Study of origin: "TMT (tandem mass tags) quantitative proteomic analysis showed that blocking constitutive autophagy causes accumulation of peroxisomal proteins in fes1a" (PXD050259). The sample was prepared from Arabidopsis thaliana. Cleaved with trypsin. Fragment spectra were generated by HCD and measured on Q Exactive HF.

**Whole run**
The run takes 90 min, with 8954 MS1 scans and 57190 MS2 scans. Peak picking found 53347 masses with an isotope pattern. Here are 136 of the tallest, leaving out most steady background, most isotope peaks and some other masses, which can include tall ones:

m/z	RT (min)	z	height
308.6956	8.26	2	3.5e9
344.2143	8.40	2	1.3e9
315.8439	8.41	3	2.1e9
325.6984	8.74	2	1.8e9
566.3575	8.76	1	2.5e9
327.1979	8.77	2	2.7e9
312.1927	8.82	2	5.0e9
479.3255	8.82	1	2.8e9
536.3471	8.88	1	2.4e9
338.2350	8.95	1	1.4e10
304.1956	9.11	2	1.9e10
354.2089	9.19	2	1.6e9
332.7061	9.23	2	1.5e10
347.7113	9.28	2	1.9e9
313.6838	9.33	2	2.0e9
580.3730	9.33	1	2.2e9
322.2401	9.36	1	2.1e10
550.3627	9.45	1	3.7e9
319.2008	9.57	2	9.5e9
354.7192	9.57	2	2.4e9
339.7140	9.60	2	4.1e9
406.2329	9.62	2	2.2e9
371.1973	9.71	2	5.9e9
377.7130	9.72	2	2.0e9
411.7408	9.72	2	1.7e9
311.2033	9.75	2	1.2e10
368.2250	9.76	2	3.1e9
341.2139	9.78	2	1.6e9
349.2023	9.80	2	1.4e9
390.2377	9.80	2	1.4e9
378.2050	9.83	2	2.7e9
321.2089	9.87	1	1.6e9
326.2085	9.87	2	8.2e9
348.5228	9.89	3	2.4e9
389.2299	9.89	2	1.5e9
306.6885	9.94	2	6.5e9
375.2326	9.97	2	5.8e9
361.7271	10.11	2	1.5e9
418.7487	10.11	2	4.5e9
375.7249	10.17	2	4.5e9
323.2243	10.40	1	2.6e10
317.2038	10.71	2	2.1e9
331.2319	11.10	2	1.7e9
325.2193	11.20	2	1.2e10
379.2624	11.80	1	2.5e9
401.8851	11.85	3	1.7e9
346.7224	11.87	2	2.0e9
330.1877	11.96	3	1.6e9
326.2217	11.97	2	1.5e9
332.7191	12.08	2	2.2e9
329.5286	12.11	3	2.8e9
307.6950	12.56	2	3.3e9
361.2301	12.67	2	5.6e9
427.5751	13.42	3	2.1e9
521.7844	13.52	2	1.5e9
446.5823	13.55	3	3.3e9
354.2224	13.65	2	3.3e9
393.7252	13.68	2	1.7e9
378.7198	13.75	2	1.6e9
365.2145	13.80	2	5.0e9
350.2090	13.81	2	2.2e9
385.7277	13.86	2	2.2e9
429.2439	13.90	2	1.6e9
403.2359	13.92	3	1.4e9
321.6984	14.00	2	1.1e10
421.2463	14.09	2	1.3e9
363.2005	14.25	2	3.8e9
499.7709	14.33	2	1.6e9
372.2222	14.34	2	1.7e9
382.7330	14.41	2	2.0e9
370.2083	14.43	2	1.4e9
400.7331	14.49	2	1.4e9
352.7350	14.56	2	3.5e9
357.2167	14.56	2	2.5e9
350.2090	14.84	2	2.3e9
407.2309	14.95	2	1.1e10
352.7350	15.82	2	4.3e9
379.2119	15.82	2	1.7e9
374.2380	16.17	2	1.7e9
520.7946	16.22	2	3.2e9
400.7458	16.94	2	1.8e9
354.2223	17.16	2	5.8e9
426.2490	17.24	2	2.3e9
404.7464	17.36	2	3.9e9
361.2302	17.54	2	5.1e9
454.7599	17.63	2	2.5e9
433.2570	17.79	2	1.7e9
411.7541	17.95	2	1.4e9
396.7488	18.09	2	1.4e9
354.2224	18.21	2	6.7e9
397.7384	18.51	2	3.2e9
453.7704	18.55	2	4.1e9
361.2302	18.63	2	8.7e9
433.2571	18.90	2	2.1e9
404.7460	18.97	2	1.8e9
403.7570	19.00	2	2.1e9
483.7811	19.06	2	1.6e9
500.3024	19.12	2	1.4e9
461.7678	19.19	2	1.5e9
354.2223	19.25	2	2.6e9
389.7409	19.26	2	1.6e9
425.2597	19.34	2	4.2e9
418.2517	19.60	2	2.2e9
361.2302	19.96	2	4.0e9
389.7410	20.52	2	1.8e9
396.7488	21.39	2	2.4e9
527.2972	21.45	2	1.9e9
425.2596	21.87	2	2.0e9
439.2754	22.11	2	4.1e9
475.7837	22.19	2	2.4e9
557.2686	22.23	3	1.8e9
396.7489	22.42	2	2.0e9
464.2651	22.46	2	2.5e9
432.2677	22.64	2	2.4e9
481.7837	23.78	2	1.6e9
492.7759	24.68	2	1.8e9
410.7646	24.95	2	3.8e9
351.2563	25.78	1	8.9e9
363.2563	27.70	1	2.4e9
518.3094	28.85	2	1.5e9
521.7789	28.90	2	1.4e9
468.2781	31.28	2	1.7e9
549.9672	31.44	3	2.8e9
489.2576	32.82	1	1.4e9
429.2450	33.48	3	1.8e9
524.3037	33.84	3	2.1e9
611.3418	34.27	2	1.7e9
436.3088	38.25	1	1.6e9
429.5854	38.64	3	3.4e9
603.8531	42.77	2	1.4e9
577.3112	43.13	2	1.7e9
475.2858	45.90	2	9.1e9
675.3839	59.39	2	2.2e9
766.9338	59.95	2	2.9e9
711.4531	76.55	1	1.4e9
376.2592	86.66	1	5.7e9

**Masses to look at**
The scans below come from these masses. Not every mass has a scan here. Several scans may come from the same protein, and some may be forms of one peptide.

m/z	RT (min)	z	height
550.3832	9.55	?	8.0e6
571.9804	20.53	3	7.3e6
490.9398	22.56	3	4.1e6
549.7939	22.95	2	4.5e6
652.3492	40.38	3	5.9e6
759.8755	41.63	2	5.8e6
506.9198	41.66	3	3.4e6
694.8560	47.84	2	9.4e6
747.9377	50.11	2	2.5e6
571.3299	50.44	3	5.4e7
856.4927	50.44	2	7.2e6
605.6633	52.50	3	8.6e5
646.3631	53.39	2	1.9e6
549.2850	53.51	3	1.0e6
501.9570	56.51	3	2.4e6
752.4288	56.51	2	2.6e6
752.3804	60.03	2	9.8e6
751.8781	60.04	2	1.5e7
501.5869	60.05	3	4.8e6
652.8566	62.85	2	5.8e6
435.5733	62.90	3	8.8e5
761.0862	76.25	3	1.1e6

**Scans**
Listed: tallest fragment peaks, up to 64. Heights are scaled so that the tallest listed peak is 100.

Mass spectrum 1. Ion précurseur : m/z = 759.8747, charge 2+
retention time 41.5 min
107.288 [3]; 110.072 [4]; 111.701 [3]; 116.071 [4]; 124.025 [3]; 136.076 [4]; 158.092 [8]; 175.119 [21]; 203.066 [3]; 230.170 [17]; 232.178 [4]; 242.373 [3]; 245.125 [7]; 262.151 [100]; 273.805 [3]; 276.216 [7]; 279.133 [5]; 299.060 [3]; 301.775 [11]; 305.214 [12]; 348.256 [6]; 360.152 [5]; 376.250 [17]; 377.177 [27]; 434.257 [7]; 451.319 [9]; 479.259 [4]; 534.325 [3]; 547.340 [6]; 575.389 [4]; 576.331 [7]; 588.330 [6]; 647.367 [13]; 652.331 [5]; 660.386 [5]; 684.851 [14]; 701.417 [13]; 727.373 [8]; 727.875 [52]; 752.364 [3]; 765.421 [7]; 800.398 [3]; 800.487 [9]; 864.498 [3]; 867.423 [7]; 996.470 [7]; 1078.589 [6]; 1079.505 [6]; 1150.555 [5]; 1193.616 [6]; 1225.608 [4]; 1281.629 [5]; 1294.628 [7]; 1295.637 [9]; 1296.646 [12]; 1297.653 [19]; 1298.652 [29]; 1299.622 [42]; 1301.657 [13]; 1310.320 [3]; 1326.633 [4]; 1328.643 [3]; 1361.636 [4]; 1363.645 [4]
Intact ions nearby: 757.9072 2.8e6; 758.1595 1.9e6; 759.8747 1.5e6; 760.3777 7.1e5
Candidate: [+304.2071]-AM[+15.9949]EIVYDDSR
Confidence: near certain, 99%
Protein: Carbamoyl phosphate synthase arginine-specific large chain, chloroplastic (CARB, Q42601)
Fragment annotation: y2 262.151, precursor-CH4SO^2 727.875, y3 377.177, y1 175.119, b1 376.250, b4-CH4SO 701.417, intact tag 305.214, b5-CH4SO 800.487, y1-NH3 158.092, y8 996.470, y7 867.423, y2-NH3 245.125, b4 765.421, a1 348.256, b3-CH4SO 588.330, y9-CH4SO 1079.505, b3 652.331, y3-NH3 360.152, b9-H2O 1326.633, Y immonium 136.076, b5 864.498

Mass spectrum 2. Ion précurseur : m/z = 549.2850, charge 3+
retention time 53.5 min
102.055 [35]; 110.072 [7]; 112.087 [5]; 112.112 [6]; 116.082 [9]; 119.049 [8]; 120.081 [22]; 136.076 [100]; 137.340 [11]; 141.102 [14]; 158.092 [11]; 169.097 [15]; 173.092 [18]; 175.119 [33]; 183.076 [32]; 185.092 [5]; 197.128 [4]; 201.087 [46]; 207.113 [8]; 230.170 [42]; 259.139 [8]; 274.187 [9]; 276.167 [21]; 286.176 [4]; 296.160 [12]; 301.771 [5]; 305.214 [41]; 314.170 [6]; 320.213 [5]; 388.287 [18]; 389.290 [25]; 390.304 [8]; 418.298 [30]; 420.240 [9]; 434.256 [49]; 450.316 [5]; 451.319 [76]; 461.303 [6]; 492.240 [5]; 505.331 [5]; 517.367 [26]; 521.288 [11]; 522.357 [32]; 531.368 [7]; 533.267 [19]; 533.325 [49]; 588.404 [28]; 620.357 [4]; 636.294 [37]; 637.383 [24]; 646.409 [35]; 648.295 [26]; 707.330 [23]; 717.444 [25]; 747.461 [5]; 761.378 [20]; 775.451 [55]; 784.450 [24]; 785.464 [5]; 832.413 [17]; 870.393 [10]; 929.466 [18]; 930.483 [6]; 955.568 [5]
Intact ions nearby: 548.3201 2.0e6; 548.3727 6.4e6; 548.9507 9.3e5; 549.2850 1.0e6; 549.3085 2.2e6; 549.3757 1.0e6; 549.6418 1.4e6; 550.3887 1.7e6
Candidate: [+304.2071]-EVLEYASGSETR as its M+1 isotope
Confidence: near certain, 99%
Protein: Nicotinate-nucleotide pyrophosphorylase [carboxylating], chloroplastic (QPT, Q9ZU32)
Fragment annotation: Y immonium 136.076, b4 775.451, b2 533.325, b1 434.256, intact tag 305.214, y6 636.294, E immonium 102.055, b3 646.409, y1 175.119, y7 707.330, y2 276.167, y1-NH3 158.092, y8 870.393, y2-NH3 259.139, a2 505.331, R-NH3 immonium 112.087, a4 747.461, y4 492.240

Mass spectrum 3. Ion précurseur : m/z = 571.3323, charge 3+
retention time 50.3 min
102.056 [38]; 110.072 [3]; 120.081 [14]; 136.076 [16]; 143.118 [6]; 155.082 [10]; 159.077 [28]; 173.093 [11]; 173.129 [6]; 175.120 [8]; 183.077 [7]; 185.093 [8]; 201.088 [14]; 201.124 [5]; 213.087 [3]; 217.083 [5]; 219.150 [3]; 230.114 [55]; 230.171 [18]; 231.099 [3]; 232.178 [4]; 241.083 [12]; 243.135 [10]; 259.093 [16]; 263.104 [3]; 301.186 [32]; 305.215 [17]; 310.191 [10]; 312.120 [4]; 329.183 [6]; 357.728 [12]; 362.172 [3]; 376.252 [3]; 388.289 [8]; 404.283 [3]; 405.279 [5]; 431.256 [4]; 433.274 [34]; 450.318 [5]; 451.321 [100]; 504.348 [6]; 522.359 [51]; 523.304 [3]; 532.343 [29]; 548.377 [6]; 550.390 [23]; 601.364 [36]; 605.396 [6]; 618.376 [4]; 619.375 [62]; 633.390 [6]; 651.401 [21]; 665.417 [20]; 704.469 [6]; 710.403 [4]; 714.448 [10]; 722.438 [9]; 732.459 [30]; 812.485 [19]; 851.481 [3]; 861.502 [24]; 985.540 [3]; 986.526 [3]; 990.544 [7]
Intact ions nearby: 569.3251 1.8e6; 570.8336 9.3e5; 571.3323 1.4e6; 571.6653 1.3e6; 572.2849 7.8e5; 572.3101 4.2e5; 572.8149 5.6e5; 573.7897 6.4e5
Candidate: [+304.2071]-QVSIEEAEAK[+304.2071]
Confidence: very likely, 90%
Protein: Ras-related protein RABH1b (RABH1B, O80501)
Fragment annotation: y1 451.321, b3 619.375, y2 522.359, E immonium 102.056, b3-H2O 601.364, b1 433.274, b4 732.459, b2 532.343, b5 861.502, y3 651.401, intact tag 305.215, int EE 259.093, int EA 201.088, int EE-H2O 241.083, int EA-CO 173.093, b4-H2O 714.448, int IE 243.135, y4 722.438, b6 990.544, int EA-H2O 183.077, y3-H2O 633.390, int SI-CO 173.129, a4 704.469, a2 504.348, int SI 201.124, a1 405.279, int EE-CO 231.099, y5 851.481

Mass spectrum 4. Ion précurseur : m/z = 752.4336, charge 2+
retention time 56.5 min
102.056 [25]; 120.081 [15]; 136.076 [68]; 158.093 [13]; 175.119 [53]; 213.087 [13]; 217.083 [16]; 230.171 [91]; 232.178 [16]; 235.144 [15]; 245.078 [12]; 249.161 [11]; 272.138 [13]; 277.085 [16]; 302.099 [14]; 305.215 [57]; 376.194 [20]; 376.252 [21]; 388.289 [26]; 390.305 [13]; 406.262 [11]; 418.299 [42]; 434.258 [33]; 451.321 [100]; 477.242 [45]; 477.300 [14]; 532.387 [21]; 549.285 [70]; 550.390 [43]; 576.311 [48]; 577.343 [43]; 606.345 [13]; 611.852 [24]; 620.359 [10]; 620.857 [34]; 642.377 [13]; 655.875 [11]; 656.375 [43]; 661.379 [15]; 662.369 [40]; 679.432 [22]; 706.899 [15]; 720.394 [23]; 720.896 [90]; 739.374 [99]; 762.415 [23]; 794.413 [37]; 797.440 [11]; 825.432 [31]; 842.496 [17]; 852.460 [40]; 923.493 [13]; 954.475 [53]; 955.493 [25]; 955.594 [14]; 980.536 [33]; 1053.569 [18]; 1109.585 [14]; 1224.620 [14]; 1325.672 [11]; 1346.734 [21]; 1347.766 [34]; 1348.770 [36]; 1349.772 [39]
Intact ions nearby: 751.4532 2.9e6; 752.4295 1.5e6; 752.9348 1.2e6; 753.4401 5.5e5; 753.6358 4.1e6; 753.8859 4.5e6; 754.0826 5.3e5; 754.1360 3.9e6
Candidate: [+304.2071]-EDLYEVK[+304.2071]
Confidence: near certain, 99%
Protein: Carbamoyl phosphate synthase arginine-specific large chain, chloroplastic (CARB, Q42601)
Fragment annotation: y1 451.321, b2 549.285, Y immonium 136.076, intact tag 305.215, b5 954.475, y2 550.390, b3 662.369, b1 434.258, b4 825.432, E immonium 102.056, y3 679.432, y4 842.496, a4 797.440, a1 406.262

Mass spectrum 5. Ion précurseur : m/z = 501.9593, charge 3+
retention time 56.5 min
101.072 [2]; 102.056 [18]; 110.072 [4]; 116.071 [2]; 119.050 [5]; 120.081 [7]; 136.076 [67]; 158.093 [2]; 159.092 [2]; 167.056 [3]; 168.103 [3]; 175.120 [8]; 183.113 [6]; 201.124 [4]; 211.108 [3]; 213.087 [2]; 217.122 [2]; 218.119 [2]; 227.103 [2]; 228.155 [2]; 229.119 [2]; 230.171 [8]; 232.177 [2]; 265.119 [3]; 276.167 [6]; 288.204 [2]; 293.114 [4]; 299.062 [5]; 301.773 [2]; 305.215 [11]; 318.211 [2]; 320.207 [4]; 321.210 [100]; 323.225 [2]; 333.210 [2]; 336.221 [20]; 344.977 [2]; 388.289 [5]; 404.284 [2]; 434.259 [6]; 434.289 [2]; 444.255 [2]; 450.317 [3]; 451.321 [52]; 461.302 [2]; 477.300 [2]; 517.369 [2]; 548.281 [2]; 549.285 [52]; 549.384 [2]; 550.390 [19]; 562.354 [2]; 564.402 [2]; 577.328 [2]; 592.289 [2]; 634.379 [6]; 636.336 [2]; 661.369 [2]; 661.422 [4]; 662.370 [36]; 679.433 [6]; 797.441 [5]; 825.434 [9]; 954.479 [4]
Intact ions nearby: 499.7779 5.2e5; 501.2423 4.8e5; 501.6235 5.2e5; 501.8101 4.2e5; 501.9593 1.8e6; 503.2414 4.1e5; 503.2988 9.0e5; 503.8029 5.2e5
Same neutral mass as scan 4, in a different charge state and at about the same time. The peaks in common include that scan's b1, b2, b3, b4, b5, y1, y2 and y3.
Candidate: [+304.2071]-EDLYEVK[+304.2071]
Confidence: very likely, 90%
Protein: Carbamoyl phosphate synthase arginine-specific large chain, chloroplastic (CARB, Q42601)
Fragment annotation: Y immonium 136.076, b2 549.285, y1 451.321, b3 662.370, y2 550.390, E immonium 102.056, intact tag 305.215, b4 825.434, y3 679.433, b1 434.259, a3 634.379, a4 797.441, y3-H2O 661.422, b5 954.479, int DL-CO 201.124, int YE 293.114, int YE-CO 265.119, int DL 229.119

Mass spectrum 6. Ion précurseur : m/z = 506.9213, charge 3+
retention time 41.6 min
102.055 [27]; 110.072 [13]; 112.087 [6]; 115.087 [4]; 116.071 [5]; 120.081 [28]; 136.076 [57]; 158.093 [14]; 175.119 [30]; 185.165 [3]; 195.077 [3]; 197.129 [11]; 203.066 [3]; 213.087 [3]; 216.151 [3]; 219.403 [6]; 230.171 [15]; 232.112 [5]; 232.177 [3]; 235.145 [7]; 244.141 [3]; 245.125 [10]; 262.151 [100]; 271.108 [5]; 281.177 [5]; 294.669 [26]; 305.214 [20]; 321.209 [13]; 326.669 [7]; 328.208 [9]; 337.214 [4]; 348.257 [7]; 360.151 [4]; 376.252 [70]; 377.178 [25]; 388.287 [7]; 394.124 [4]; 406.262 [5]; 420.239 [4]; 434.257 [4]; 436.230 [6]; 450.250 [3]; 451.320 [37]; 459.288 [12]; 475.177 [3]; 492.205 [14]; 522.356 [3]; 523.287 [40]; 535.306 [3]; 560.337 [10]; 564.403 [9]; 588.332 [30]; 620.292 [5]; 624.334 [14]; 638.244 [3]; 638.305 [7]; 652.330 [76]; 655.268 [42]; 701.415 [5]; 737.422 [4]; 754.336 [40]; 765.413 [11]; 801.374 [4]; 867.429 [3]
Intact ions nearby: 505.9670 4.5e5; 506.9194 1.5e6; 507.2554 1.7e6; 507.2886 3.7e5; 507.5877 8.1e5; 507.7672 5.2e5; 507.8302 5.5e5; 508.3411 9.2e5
The same neutral mass as scan 1, at another charge and at about the same time. Recurring here: that scan's b1, b3, b4, y1, y2, y3 and y7.
Candidate: [+304.2071]-AM[+15.9949]EIVYDDSR
Confidence: near certain, 99%
Protein: Carbamoyl phosphate synthase arginine-specific large chain, chloroplastic (CARB, Q42601)
Fragment annotation: y2 262.151, b3 652.330, b1 376.252, Y immonium 136.076, y5 655.268, y6 754.336, b2 523.287, b3-CH4SO 588.332, y1 175.119, E immonium 102.055, y3 377.178, intact tag 305.214, a3 624.334, y1-NH3 158.093, y4 492.205, b2-CH4SO 459.288, b4 765.413, y2-NH3 245.125, a1 348.257, R-NH3 immonium 112.087, b4-CH4SO 701.415, int YDD 394.124, y3-NH3 360.151, a4 737.422, y2-H2O 244.141, y4-NH3 475.177, y7 867.429, int DS 203.066, y5-NH3 638.244

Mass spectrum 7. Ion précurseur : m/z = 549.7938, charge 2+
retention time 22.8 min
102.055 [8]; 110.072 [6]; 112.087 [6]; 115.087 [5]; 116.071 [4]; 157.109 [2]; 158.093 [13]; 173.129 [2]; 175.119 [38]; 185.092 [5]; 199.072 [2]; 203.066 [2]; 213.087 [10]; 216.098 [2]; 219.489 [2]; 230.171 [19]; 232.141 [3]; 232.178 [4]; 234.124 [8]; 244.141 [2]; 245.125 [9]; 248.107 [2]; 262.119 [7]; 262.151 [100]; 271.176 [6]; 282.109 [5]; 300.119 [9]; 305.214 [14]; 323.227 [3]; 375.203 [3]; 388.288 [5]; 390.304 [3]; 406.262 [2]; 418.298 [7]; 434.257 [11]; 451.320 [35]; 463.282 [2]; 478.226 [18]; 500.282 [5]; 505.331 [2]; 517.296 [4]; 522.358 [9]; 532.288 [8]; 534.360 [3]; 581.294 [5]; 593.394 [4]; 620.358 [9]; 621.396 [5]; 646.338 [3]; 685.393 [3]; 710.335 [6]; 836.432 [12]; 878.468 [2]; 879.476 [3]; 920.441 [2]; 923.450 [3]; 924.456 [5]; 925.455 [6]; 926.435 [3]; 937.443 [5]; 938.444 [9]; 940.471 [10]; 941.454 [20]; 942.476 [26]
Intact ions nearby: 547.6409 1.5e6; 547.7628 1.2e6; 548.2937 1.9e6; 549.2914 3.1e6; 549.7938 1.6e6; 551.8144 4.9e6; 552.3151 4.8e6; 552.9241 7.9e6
Candidate: [+304.2071]-LSDTDSR as its M+1 isotope
Confidence: very likely, 95%
Protein: Ras-related protein RABE1c (RABE1C, P28186)
Fragment annotation: y2 262.151, y1 175.119, y4 478.226, intact tag 305.214, y1-NH3 158.093, b5 836.432, b3 620.358, y2-NH3 245.125, b1 418.298, R-NH3 immonium 112.087, a1 390.304, y2-H2O 244.141, b2 505.331, y1-H2O 157.109

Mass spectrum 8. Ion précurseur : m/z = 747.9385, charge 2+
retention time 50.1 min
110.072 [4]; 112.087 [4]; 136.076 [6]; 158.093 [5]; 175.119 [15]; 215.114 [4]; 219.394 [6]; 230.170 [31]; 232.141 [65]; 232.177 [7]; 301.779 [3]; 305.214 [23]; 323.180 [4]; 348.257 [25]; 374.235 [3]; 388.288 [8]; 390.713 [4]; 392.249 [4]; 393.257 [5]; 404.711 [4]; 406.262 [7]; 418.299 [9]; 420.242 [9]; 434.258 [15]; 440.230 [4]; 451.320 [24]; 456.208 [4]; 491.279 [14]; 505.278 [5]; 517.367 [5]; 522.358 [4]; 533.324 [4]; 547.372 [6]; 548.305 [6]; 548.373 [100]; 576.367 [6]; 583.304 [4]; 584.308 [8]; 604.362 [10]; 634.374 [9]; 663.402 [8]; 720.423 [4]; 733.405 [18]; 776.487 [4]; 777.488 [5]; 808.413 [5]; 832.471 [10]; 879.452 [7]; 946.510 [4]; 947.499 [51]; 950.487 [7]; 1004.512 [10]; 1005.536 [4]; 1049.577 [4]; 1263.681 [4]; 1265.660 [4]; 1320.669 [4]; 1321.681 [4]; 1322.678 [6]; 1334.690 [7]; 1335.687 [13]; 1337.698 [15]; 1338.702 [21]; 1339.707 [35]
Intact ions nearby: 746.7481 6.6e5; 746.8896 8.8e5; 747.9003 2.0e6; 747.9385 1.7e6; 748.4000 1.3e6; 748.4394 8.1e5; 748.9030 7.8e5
Candidate: [+304.2071]-GEEVIDPK[+304.2071]
Confidence: likely, 75%
Close rivals: none of these - long shot, 25%
Protein: Adenylyl cyclase-associated protein (AT9943_LOCUS17501, A0A7G2F4Q9), if the peptide is right
Fragment annotation: y2 548.373, b6 947.499, y1 451.320, intact tag 305.214, b2 491.279, b5 832.471, y3 663.402, y4 776.487
Probably co-isolated: [+304.2071]-GEGPYAAVVDGR (2+), giving y1 175.119, y2 232.141, b3 548.305, b5 808.413, b6 879.452, b7 950.487, y10 1004.512, b11 1320.669

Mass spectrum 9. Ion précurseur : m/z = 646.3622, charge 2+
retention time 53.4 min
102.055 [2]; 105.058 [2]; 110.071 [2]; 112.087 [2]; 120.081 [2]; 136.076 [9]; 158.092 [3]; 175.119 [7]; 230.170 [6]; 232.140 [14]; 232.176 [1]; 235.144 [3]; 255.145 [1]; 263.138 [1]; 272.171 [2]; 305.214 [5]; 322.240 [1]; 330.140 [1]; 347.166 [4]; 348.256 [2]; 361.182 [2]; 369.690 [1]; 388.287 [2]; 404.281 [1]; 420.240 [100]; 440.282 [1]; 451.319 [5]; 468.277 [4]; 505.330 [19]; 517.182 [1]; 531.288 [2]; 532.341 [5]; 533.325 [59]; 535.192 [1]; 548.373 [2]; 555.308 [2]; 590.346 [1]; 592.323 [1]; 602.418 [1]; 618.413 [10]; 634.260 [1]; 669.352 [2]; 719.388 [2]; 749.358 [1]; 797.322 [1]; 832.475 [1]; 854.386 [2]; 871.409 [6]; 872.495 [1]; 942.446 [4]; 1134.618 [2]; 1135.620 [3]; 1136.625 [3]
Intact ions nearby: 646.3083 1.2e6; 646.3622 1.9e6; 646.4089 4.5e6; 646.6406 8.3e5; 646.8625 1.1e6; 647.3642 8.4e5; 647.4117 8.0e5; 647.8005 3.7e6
Candidate: [+304.2071]-DAVELIN[+0.9840]GR
Confidence: near certain, 99%
Protein: Nicotinate-nucleotide pyrophosphorylase [carboxylating], chloroplastic (QPT, Q9ZU32)
Fragment annotation: b1 420.240, y2 232.140, y1 175.119, intact tag 305.214, y3 347.166, y1-NH3 158.092, b4 719.388, E immonium 102.055, R-NH3 immonium 112.087, b5 832.475, b3 590.346, y3-NH3 330.140

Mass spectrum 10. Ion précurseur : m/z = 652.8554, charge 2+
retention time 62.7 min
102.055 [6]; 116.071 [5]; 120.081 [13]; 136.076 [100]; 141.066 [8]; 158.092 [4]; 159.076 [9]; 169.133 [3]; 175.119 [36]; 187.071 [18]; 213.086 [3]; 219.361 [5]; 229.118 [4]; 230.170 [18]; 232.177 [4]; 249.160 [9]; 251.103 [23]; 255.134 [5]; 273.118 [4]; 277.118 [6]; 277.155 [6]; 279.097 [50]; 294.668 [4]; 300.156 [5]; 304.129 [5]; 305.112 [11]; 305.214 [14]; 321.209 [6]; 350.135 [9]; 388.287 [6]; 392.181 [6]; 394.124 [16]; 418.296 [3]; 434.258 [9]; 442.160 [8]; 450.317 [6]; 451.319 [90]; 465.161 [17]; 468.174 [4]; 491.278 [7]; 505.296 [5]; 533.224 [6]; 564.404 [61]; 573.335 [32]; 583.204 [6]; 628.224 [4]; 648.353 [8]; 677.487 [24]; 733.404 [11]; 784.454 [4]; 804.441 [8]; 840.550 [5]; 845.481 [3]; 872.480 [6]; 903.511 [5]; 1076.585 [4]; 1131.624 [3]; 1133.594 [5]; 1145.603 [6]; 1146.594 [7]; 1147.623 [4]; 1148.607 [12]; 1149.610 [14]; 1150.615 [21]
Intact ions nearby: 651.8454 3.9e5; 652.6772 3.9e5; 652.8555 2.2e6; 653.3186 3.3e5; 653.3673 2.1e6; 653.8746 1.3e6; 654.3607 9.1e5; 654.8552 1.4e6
Candidate: ADYDYLIK[+304.2071]
Confidence: near certain, 99%
Protein: Ras-related protein RABE1c (RABE1C, P28186) (or a close relative)
Fragment annotation: Y immonium 136.076, y1 451.319, y2 564.404, int DY 279.097, y3 677.487, int DY-CO 251.103, b2 187.071, b4 465.161, int DYD 394.124, intact tag 305.214, b3 350.135, int YL-CO 249.160, a2 159.076, int YDY 442.160, int YL 277.155, int DYL 392.181, y4 840.550, b5 628.224

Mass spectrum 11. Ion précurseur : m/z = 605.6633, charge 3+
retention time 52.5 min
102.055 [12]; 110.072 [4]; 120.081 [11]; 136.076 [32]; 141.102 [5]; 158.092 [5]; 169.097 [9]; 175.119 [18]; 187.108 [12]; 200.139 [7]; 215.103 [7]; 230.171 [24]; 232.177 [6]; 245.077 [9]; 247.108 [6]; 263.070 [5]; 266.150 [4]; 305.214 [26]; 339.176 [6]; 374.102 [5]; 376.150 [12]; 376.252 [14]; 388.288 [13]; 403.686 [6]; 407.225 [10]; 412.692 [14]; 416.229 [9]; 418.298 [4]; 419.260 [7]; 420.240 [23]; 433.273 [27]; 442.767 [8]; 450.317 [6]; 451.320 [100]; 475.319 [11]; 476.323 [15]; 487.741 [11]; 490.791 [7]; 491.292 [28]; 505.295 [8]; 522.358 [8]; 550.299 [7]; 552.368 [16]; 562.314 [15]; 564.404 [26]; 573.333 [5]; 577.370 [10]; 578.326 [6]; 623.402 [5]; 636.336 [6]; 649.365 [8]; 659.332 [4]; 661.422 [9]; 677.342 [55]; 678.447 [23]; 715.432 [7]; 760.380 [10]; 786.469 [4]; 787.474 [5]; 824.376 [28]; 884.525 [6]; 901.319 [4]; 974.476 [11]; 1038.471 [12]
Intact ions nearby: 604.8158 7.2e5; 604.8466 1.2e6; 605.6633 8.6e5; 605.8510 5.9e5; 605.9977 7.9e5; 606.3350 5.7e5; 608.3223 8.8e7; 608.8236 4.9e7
Candidate: [+304.2071]-QEDM[+15.9949]VDVNLK[+304.2071]
Confidence: near certain, 99%
Protein: Ras-related protein RABH1b (RABH1B, O80501) (or a close relative)
Fragment annotation: y1 451.320, b3 677.342, b4 824.376, b1 433.273, y2 564.404, intact tag 305.214, y3 678.447, b2 562.314, E immonium 102.055, b6 1038.471, b6-CH4SO 974.476, b4-CH4SO 760.380, y3-NH3 661.422, b3-H2O 659.332

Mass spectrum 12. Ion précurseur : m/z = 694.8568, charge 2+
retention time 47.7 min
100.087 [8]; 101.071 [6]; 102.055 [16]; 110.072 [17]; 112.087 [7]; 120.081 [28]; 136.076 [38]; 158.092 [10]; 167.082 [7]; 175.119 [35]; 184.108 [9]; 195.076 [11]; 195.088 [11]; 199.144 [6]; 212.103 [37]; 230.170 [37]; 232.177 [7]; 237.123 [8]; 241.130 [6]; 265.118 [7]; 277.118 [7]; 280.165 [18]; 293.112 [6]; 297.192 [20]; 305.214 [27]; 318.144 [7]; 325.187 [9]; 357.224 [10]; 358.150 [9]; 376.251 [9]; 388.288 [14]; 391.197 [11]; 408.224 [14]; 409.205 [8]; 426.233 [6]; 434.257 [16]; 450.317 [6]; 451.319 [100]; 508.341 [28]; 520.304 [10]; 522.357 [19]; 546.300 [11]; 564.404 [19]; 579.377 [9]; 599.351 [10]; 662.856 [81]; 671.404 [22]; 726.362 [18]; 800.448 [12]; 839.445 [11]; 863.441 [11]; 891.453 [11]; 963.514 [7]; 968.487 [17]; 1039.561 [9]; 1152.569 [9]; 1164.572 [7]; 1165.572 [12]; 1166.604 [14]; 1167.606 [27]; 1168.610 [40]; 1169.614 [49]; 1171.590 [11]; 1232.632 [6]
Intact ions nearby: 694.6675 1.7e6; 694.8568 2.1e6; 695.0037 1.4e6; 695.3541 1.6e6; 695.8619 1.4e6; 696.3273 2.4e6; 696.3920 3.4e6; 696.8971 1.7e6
Candidate: [+304.2071]-EYELEVM[+15.9949]R
Confidence: very likely, 90%
Protein: Carbamoyl phosphate synthase arginine-specific large chain, chloroplastic (CARB, Q42601)
Fragment annotation: precursor-CH4SO^2 662.856, Y immonium 136.076, y1 175.119, intact tag 305.214, b3 726.362, b5 968.487, b1 434.257, E immonium 102.055, y7-CH4SO 891.453, b4 839.445, y1-NH3 158.092, y3-CH4SO 357.224, y5-CH4SO 599.351, R-NH3 immonium 112.087

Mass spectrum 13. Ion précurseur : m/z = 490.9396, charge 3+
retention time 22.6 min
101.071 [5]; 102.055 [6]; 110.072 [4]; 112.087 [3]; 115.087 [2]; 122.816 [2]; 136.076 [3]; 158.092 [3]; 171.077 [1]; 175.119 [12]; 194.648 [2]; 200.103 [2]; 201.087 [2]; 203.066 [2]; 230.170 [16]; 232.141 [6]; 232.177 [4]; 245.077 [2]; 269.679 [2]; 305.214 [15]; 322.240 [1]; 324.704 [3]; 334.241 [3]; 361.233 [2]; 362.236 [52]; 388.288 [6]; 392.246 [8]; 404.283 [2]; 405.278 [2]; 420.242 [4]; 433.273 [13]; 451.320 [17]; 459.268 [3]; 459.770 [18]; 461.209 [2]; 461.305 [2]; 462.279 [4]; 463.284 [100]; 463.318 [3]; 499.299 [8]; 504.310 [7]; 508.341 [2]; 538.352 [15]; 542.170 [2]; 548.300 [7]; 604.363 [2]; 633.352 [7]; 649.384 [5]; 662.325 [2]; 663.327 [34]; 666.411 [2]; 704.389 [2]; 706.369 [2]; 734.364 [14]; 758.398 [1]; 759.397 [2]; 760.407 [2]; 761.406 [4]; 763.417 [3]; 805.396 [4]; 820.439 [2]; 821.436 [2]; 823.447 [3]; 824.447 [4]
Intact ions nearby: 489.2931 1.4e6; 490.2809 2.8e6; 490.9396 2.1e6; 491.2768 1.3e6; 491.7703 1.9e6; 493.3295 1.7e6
Candidate: [+304.2071]-GADDAAQSK[+304.2071]
Confidence: near certain, 99%
Protein: Serine racemase (SR, Q2PGG3)
Fragment annotation: b1 362.236, b4 663.327, y1 451.320, intact tag 305.214, y2 538.352, b5 734.364, b2 433.273, b3 548.300, y3-NH3 649.384, Q immonium 101.071, b6 805.396, y3-H2O^2 324.704, a1 334.241, y3 666.411, a2 405.278, y2^2 269.679, a5 706.369

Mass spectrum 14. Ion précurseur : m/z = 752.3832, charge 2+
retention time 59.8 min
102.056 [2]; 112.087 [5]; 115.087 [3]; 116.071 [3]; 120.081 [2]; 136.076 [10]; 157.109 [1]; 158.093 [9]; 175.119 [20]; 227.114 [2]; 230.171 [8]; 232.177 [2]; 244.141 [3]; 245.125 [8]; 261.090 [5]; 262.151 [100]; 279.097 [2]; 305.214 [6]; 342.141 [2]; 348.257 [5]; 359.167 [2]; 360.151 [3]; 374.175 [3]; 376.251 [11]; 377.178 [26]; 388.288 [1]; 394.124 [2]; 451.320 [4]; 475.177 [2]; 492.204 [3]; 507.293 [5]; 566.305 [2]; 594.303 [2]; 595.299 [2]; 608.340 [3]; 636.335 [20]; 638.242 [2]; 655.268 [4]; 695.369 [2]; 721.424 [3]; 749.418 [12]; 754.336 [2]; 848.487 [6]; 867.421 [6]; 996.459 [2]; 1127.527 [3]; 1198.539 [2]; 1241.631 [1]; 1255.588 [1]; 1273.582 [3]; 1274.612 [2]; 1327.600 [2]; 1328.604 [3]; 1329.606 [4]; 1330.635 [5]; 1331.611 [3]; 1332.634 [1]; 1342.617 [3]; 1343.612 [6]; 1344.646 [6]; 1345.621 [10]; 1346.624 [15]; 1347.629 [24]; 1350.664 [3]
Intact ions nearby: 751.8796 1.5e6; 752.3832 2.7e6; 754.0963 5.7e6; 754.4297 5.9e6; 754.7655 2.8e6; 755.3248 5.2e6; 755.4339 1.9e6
Candidate: [+304.2071]-AMEIVYDDSR as its M+1 isotope
Confidence: near certain, 99%
Protein: Carbamoyl phosphate synthase arginine-specific large chain, chloroplastic (CARB, Q42601)
Fragment annotation: y2 262.151, y3 377.178, y1 175.119, b3 636.335, b4 749.418, b1 376.251, Y immonium 136.076, y1-NH3 158.093, y2-NH3 245.125, intact tag 305.214, b5 848.487, y7 867.421, a1 348.257, R-NH3 immonium 112.087, b2 507.293, int ME 261.090, y5 655.268, y2-H2O 244.141, int MEI 374.175, y3-NH3 360.151, a3 608.340, y4 492.204, a4 721.424, y6 754.336, y4-NH3 475.177, int YDD 394.124, y5-NH3 638.242, int YD 279.097, y3-H2O 359.167, y8 996.459, E immonium 102.056, y1-H2O 157.109

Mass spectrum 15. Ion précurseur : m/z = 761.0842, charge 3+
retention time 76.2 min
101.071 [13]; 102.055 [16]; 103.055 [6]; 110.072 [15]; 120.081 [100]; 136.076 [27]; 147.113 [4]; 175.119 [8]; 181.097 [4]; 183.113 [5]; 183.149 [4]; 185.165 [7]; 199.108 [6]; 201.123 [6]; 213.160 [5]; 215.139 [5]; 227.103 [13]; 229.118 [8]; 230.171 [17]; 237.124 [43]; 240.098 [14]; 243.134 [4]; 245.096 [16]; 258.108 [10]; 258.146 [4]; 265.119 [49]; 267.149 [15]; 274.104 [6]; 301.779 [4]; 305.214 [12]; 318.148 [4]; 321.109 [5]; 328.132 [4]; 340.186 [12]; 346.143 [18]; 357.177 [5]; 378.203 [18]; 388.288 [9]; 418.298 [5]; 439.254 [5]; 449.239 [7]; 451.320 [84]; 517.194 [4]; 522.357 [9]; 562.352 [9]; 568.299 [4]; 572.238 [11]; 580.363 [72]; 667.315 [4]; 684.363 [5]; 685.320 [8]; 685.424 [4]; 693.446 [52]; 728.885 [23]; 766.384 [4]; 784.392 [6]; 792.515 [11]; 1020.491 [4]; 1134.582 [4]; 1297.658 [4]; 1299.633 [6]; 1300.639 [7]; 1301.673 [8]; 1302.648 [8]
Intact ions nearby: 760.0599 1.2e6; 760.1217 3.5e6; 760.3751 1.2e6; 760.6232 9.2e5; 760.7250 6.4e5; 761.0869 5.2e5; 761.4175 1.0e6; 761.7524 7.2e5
Candidate: TYIAPM[+15.9949]TPELVEQVIEK[+304.2071]
Confidence: near certain, 99%
Protein: Carbamoyl phosphate synthase arginine-specific large chain, chloroplastic (CARB, Q42601)
Fragment annotation: y1 451.320, y2 580.363, y3 693.446, b2 265.119, a2 237.124, Y immonium 136.076, b3 378.203, int PM[+15.9949]T 346.143, E immonium 102.055, int PM[+15.9949] 245.096, int EQ-H2O 240.098, Q immonium 101.071, int PE 227.103, intact tag 305.214, int PEL 340.186, int PM[+15.9949]TPE 572.238, y4 792.515, int EQ 258.108, y2-H2O 562.352, int PM[+15.9949]TPEL 685.320, int VE 229.118, b4 449.239, int LV-CO 185.165, int TP 199.108, int VE-CO 201.123, int VEQ 357.177, int EL-CO 215.139, int PELV 439.254, int LV 213.160, int PELVE 568.299, int TP-H2O 181.097, int PM[+15.9949]T-H2O 328.132, int EL 243.134

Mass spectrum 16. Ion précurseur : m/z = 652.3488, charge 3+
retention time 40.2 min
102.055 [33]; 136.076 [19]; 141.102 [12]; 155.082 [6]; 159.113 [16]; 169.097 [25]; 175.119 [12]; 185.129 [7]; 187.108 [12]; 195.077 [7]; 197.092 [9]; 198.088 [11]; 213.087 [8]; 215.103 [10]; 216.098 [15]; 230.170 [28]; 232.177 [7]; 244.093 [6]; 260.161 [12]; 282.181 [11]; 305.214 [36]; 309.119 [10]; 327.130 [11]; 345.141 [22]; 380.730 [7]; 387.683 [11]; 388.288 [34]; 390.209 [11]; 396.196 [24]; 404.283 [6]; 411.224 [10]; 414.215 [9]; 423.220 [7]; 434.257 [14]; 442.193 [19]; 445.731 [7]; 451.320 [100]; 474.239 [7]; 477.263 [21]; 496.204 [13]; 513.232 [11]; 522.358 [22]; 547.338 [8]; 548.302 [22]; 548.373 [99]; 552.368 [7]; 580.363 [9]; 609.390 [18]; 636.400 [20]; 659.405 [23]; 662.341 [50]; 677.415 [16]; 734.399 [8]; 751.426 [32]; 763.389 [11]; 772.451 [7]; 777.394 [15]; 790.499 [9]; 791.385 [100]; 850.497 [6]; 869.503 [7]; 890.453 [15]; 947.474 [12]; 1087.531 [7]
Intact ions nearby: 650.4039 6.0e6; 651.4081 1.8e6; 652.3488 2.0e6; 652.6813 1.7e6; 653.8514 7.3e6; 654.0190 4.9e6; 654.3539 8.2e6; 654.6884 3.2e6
Candidate: [+304.2071]-GDANEVGASVDNAK[+304.2071]
Confidence: near certain, 99%
Protein: Adenylyl cyclase-associated protein (AT9943_LOCUS17501, A0A7G2F4Q9)
Fragment annotation: y1 451.320, b5 791.385, b4 662.341, intact tag 305.214, E immonium 102.055, y4 751.426, b3 548.302, y2 522.358, b2 477.263, y3 636.400, int GAS 216.098, b6 890.453, b7 947.474, int GAS-H2O 198.088, a5 763.389, y4-NH3 734.399, b9-H2O 1087.531, y5 850.497

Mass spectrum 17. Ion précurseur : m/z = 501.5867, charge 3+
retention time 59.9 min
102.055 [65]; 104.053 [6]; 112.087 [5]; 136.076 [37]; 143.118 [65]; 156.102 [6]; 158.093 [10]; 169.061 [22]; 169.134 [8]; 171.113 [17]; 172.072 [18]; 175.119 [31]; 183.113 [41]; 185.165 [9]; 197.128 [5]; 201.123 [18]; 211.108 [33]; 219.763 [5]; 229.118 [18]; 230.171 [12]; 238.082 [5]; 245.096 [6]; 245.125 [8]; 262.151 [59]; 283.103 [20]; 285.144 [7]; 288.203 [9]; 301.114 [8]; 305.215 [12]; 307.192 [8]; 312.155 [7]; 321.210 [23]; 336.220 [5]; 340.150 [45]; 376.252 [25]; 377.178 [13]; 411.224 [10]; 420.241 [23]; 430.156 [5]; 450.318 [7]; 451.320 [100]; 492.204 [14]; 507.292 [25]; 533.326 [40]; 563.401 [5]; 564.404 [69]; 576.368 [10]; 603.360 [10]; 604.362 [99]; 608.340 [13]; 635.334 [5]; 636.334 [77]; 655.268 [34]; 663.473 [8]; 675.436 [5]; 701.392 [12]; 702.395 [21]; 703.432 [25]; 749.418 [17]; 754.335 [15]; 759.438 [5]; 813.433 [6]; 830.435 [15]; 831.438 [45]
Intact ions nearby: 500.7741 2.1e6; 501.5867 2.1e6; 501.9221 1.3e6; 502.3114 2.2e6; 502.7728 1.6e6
Relative to scan 1, this peptide measures about 16.00 Da lighter. The peaks in common include scan 1's b1, y1, y2 and y3. Shifted by that mass: scan 1's b3 to 636.334, b4 to 749.418.
Candidate: [+304.2071]-AMEIVYDDSR
Confidence: near certain, 99%
Protein: Carbamoyl phosphate synthase arginine-specific large chain, chloroplastic (CARB, Q42601)
Fragment annotation: b3 636.334, E immonium 102.055, y2 262.151, Y immonium 136.076, y5 655.268, y1 175.119, b2 507.292, b1 376.252, b4 749.418, y6 754.335, y4 492.204, y3 377.178, a3 608.340, intact tag 305.215, y1-NH3 158.093, y2-NH3 245.125, M immonium 104.053, R-NH3 immonium 112.087

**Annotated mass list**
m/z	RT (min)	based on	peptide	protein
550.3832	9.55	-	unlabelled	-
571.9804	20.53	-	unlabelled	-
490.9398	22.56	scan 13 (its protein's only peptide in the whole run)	[+304.2071]-GADDAAQSK[+304.2071]	SR (rests on one peptide)
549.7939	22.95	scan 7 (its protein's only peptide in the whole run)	[+304.2071]-LSDTDSR as its M+1 isotope	RABE1C (rests on one peptide)
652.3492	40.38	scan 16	[+304.2071]-GDANEVGASVDNAK[+304.2071]	Adenylyl cyclase-associated protein (A0A7G2F4Q9)
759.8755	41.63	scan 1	[+304.2071]-AM[+15.9949]EIVYDDSR	CARB
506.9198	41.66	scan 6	[+304.2071]-AM[+15.9949]EIVYDDSR	CARB
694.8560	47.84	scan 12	[+304.2071]-EYELEVM[+15.9949]R	CARB
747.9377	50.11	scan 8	[+304.2071]-GEEVIDPK[+304.2071] (uncertain)	Adenylyl cyclase-associated protein (A0A7G2F4Q9), if the peptide is right
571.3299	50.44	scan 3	[+304.2071]-QVSIEEAEAK[+304.2071]	RABH1B
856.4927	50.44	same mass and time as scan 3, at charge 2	[+304.2071]-QVSIEEAEAK[+304.2071]	RABH1B
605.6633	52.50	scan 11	[+304.2071]-QEDM[+15.9949]VDVNLK[+304.2071]	RABH1B (or a close relative)
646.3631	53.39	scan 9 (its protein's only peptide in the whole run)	[+304.2071]-DAVELIN[+0.9840]GR	QPT (rests on one peptide)
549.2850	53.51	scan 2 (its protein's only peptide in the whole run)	[+304.2071]-EVLEYASGSETR as its M+1 isotope	QPT (rests on one peptide)
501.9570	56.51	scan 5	[+304.2071]-EDLYEVK[+304.2071]	CARB
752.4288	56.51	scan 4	[+304.2071]-EDLYEVK[+304.2071]	CARB
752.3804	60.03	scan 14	[+304.2071]-AMEIVYDDSR as its M+1 isotope	CARB
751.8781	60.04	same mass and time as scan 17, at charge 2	[+304.2071]-AMEIVYDDSR	CARB
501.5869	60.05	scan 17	[+304.2071]-AMEIVYDDSR	CARB
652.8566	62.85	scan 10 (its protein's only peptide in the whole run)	ADYDYLIK[+304.2071]	RABE1C (or a close relative) (rests on one peptide)
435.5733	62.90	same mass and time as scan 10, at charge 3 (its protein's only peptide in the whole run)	ADYDYLIK[+304.2071]	RABE1C (or a close relative) (rests on one peptide)
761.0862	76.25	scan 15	TYIAPM[+15.9949]TPELVEQVIEK[+304.2071]	CARB

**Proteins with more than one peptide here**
- Scans 1, 4, 5, 6, 12, 14, 15 and 17: 4 peptides of Carbamoyl phosphate synthase arginine-specific large chain, chloroplastic (CARB, Q42601). These scans cover residues 155-171, 307-314, 578-584 and 827-836 of its 1187 residues.
- Scans 2 and 9: 2 peptides of Nicotinate-nucleotide pyrophosphorylase [carboxylating], chloroplastic (QPT, Q9ZU32). These scans cover residues 246-257 and 282-290 of its 348 residues.
- Scans 3 and 11: 2 peptides of Ras-related protein RABH1b (RABH1B, O80501). These scans cover residues 131-140 and 181-190 of its 208 residues. 1 of the peptides could also come from a close relative.
- Scans 7 and 10: 2 peptides of Ras-related protein RABE1c (RABE1C, P28186). These scans cover residues 10-17 and 181-187 of its 216 residues. 1 of the peptides could also come from a close relative.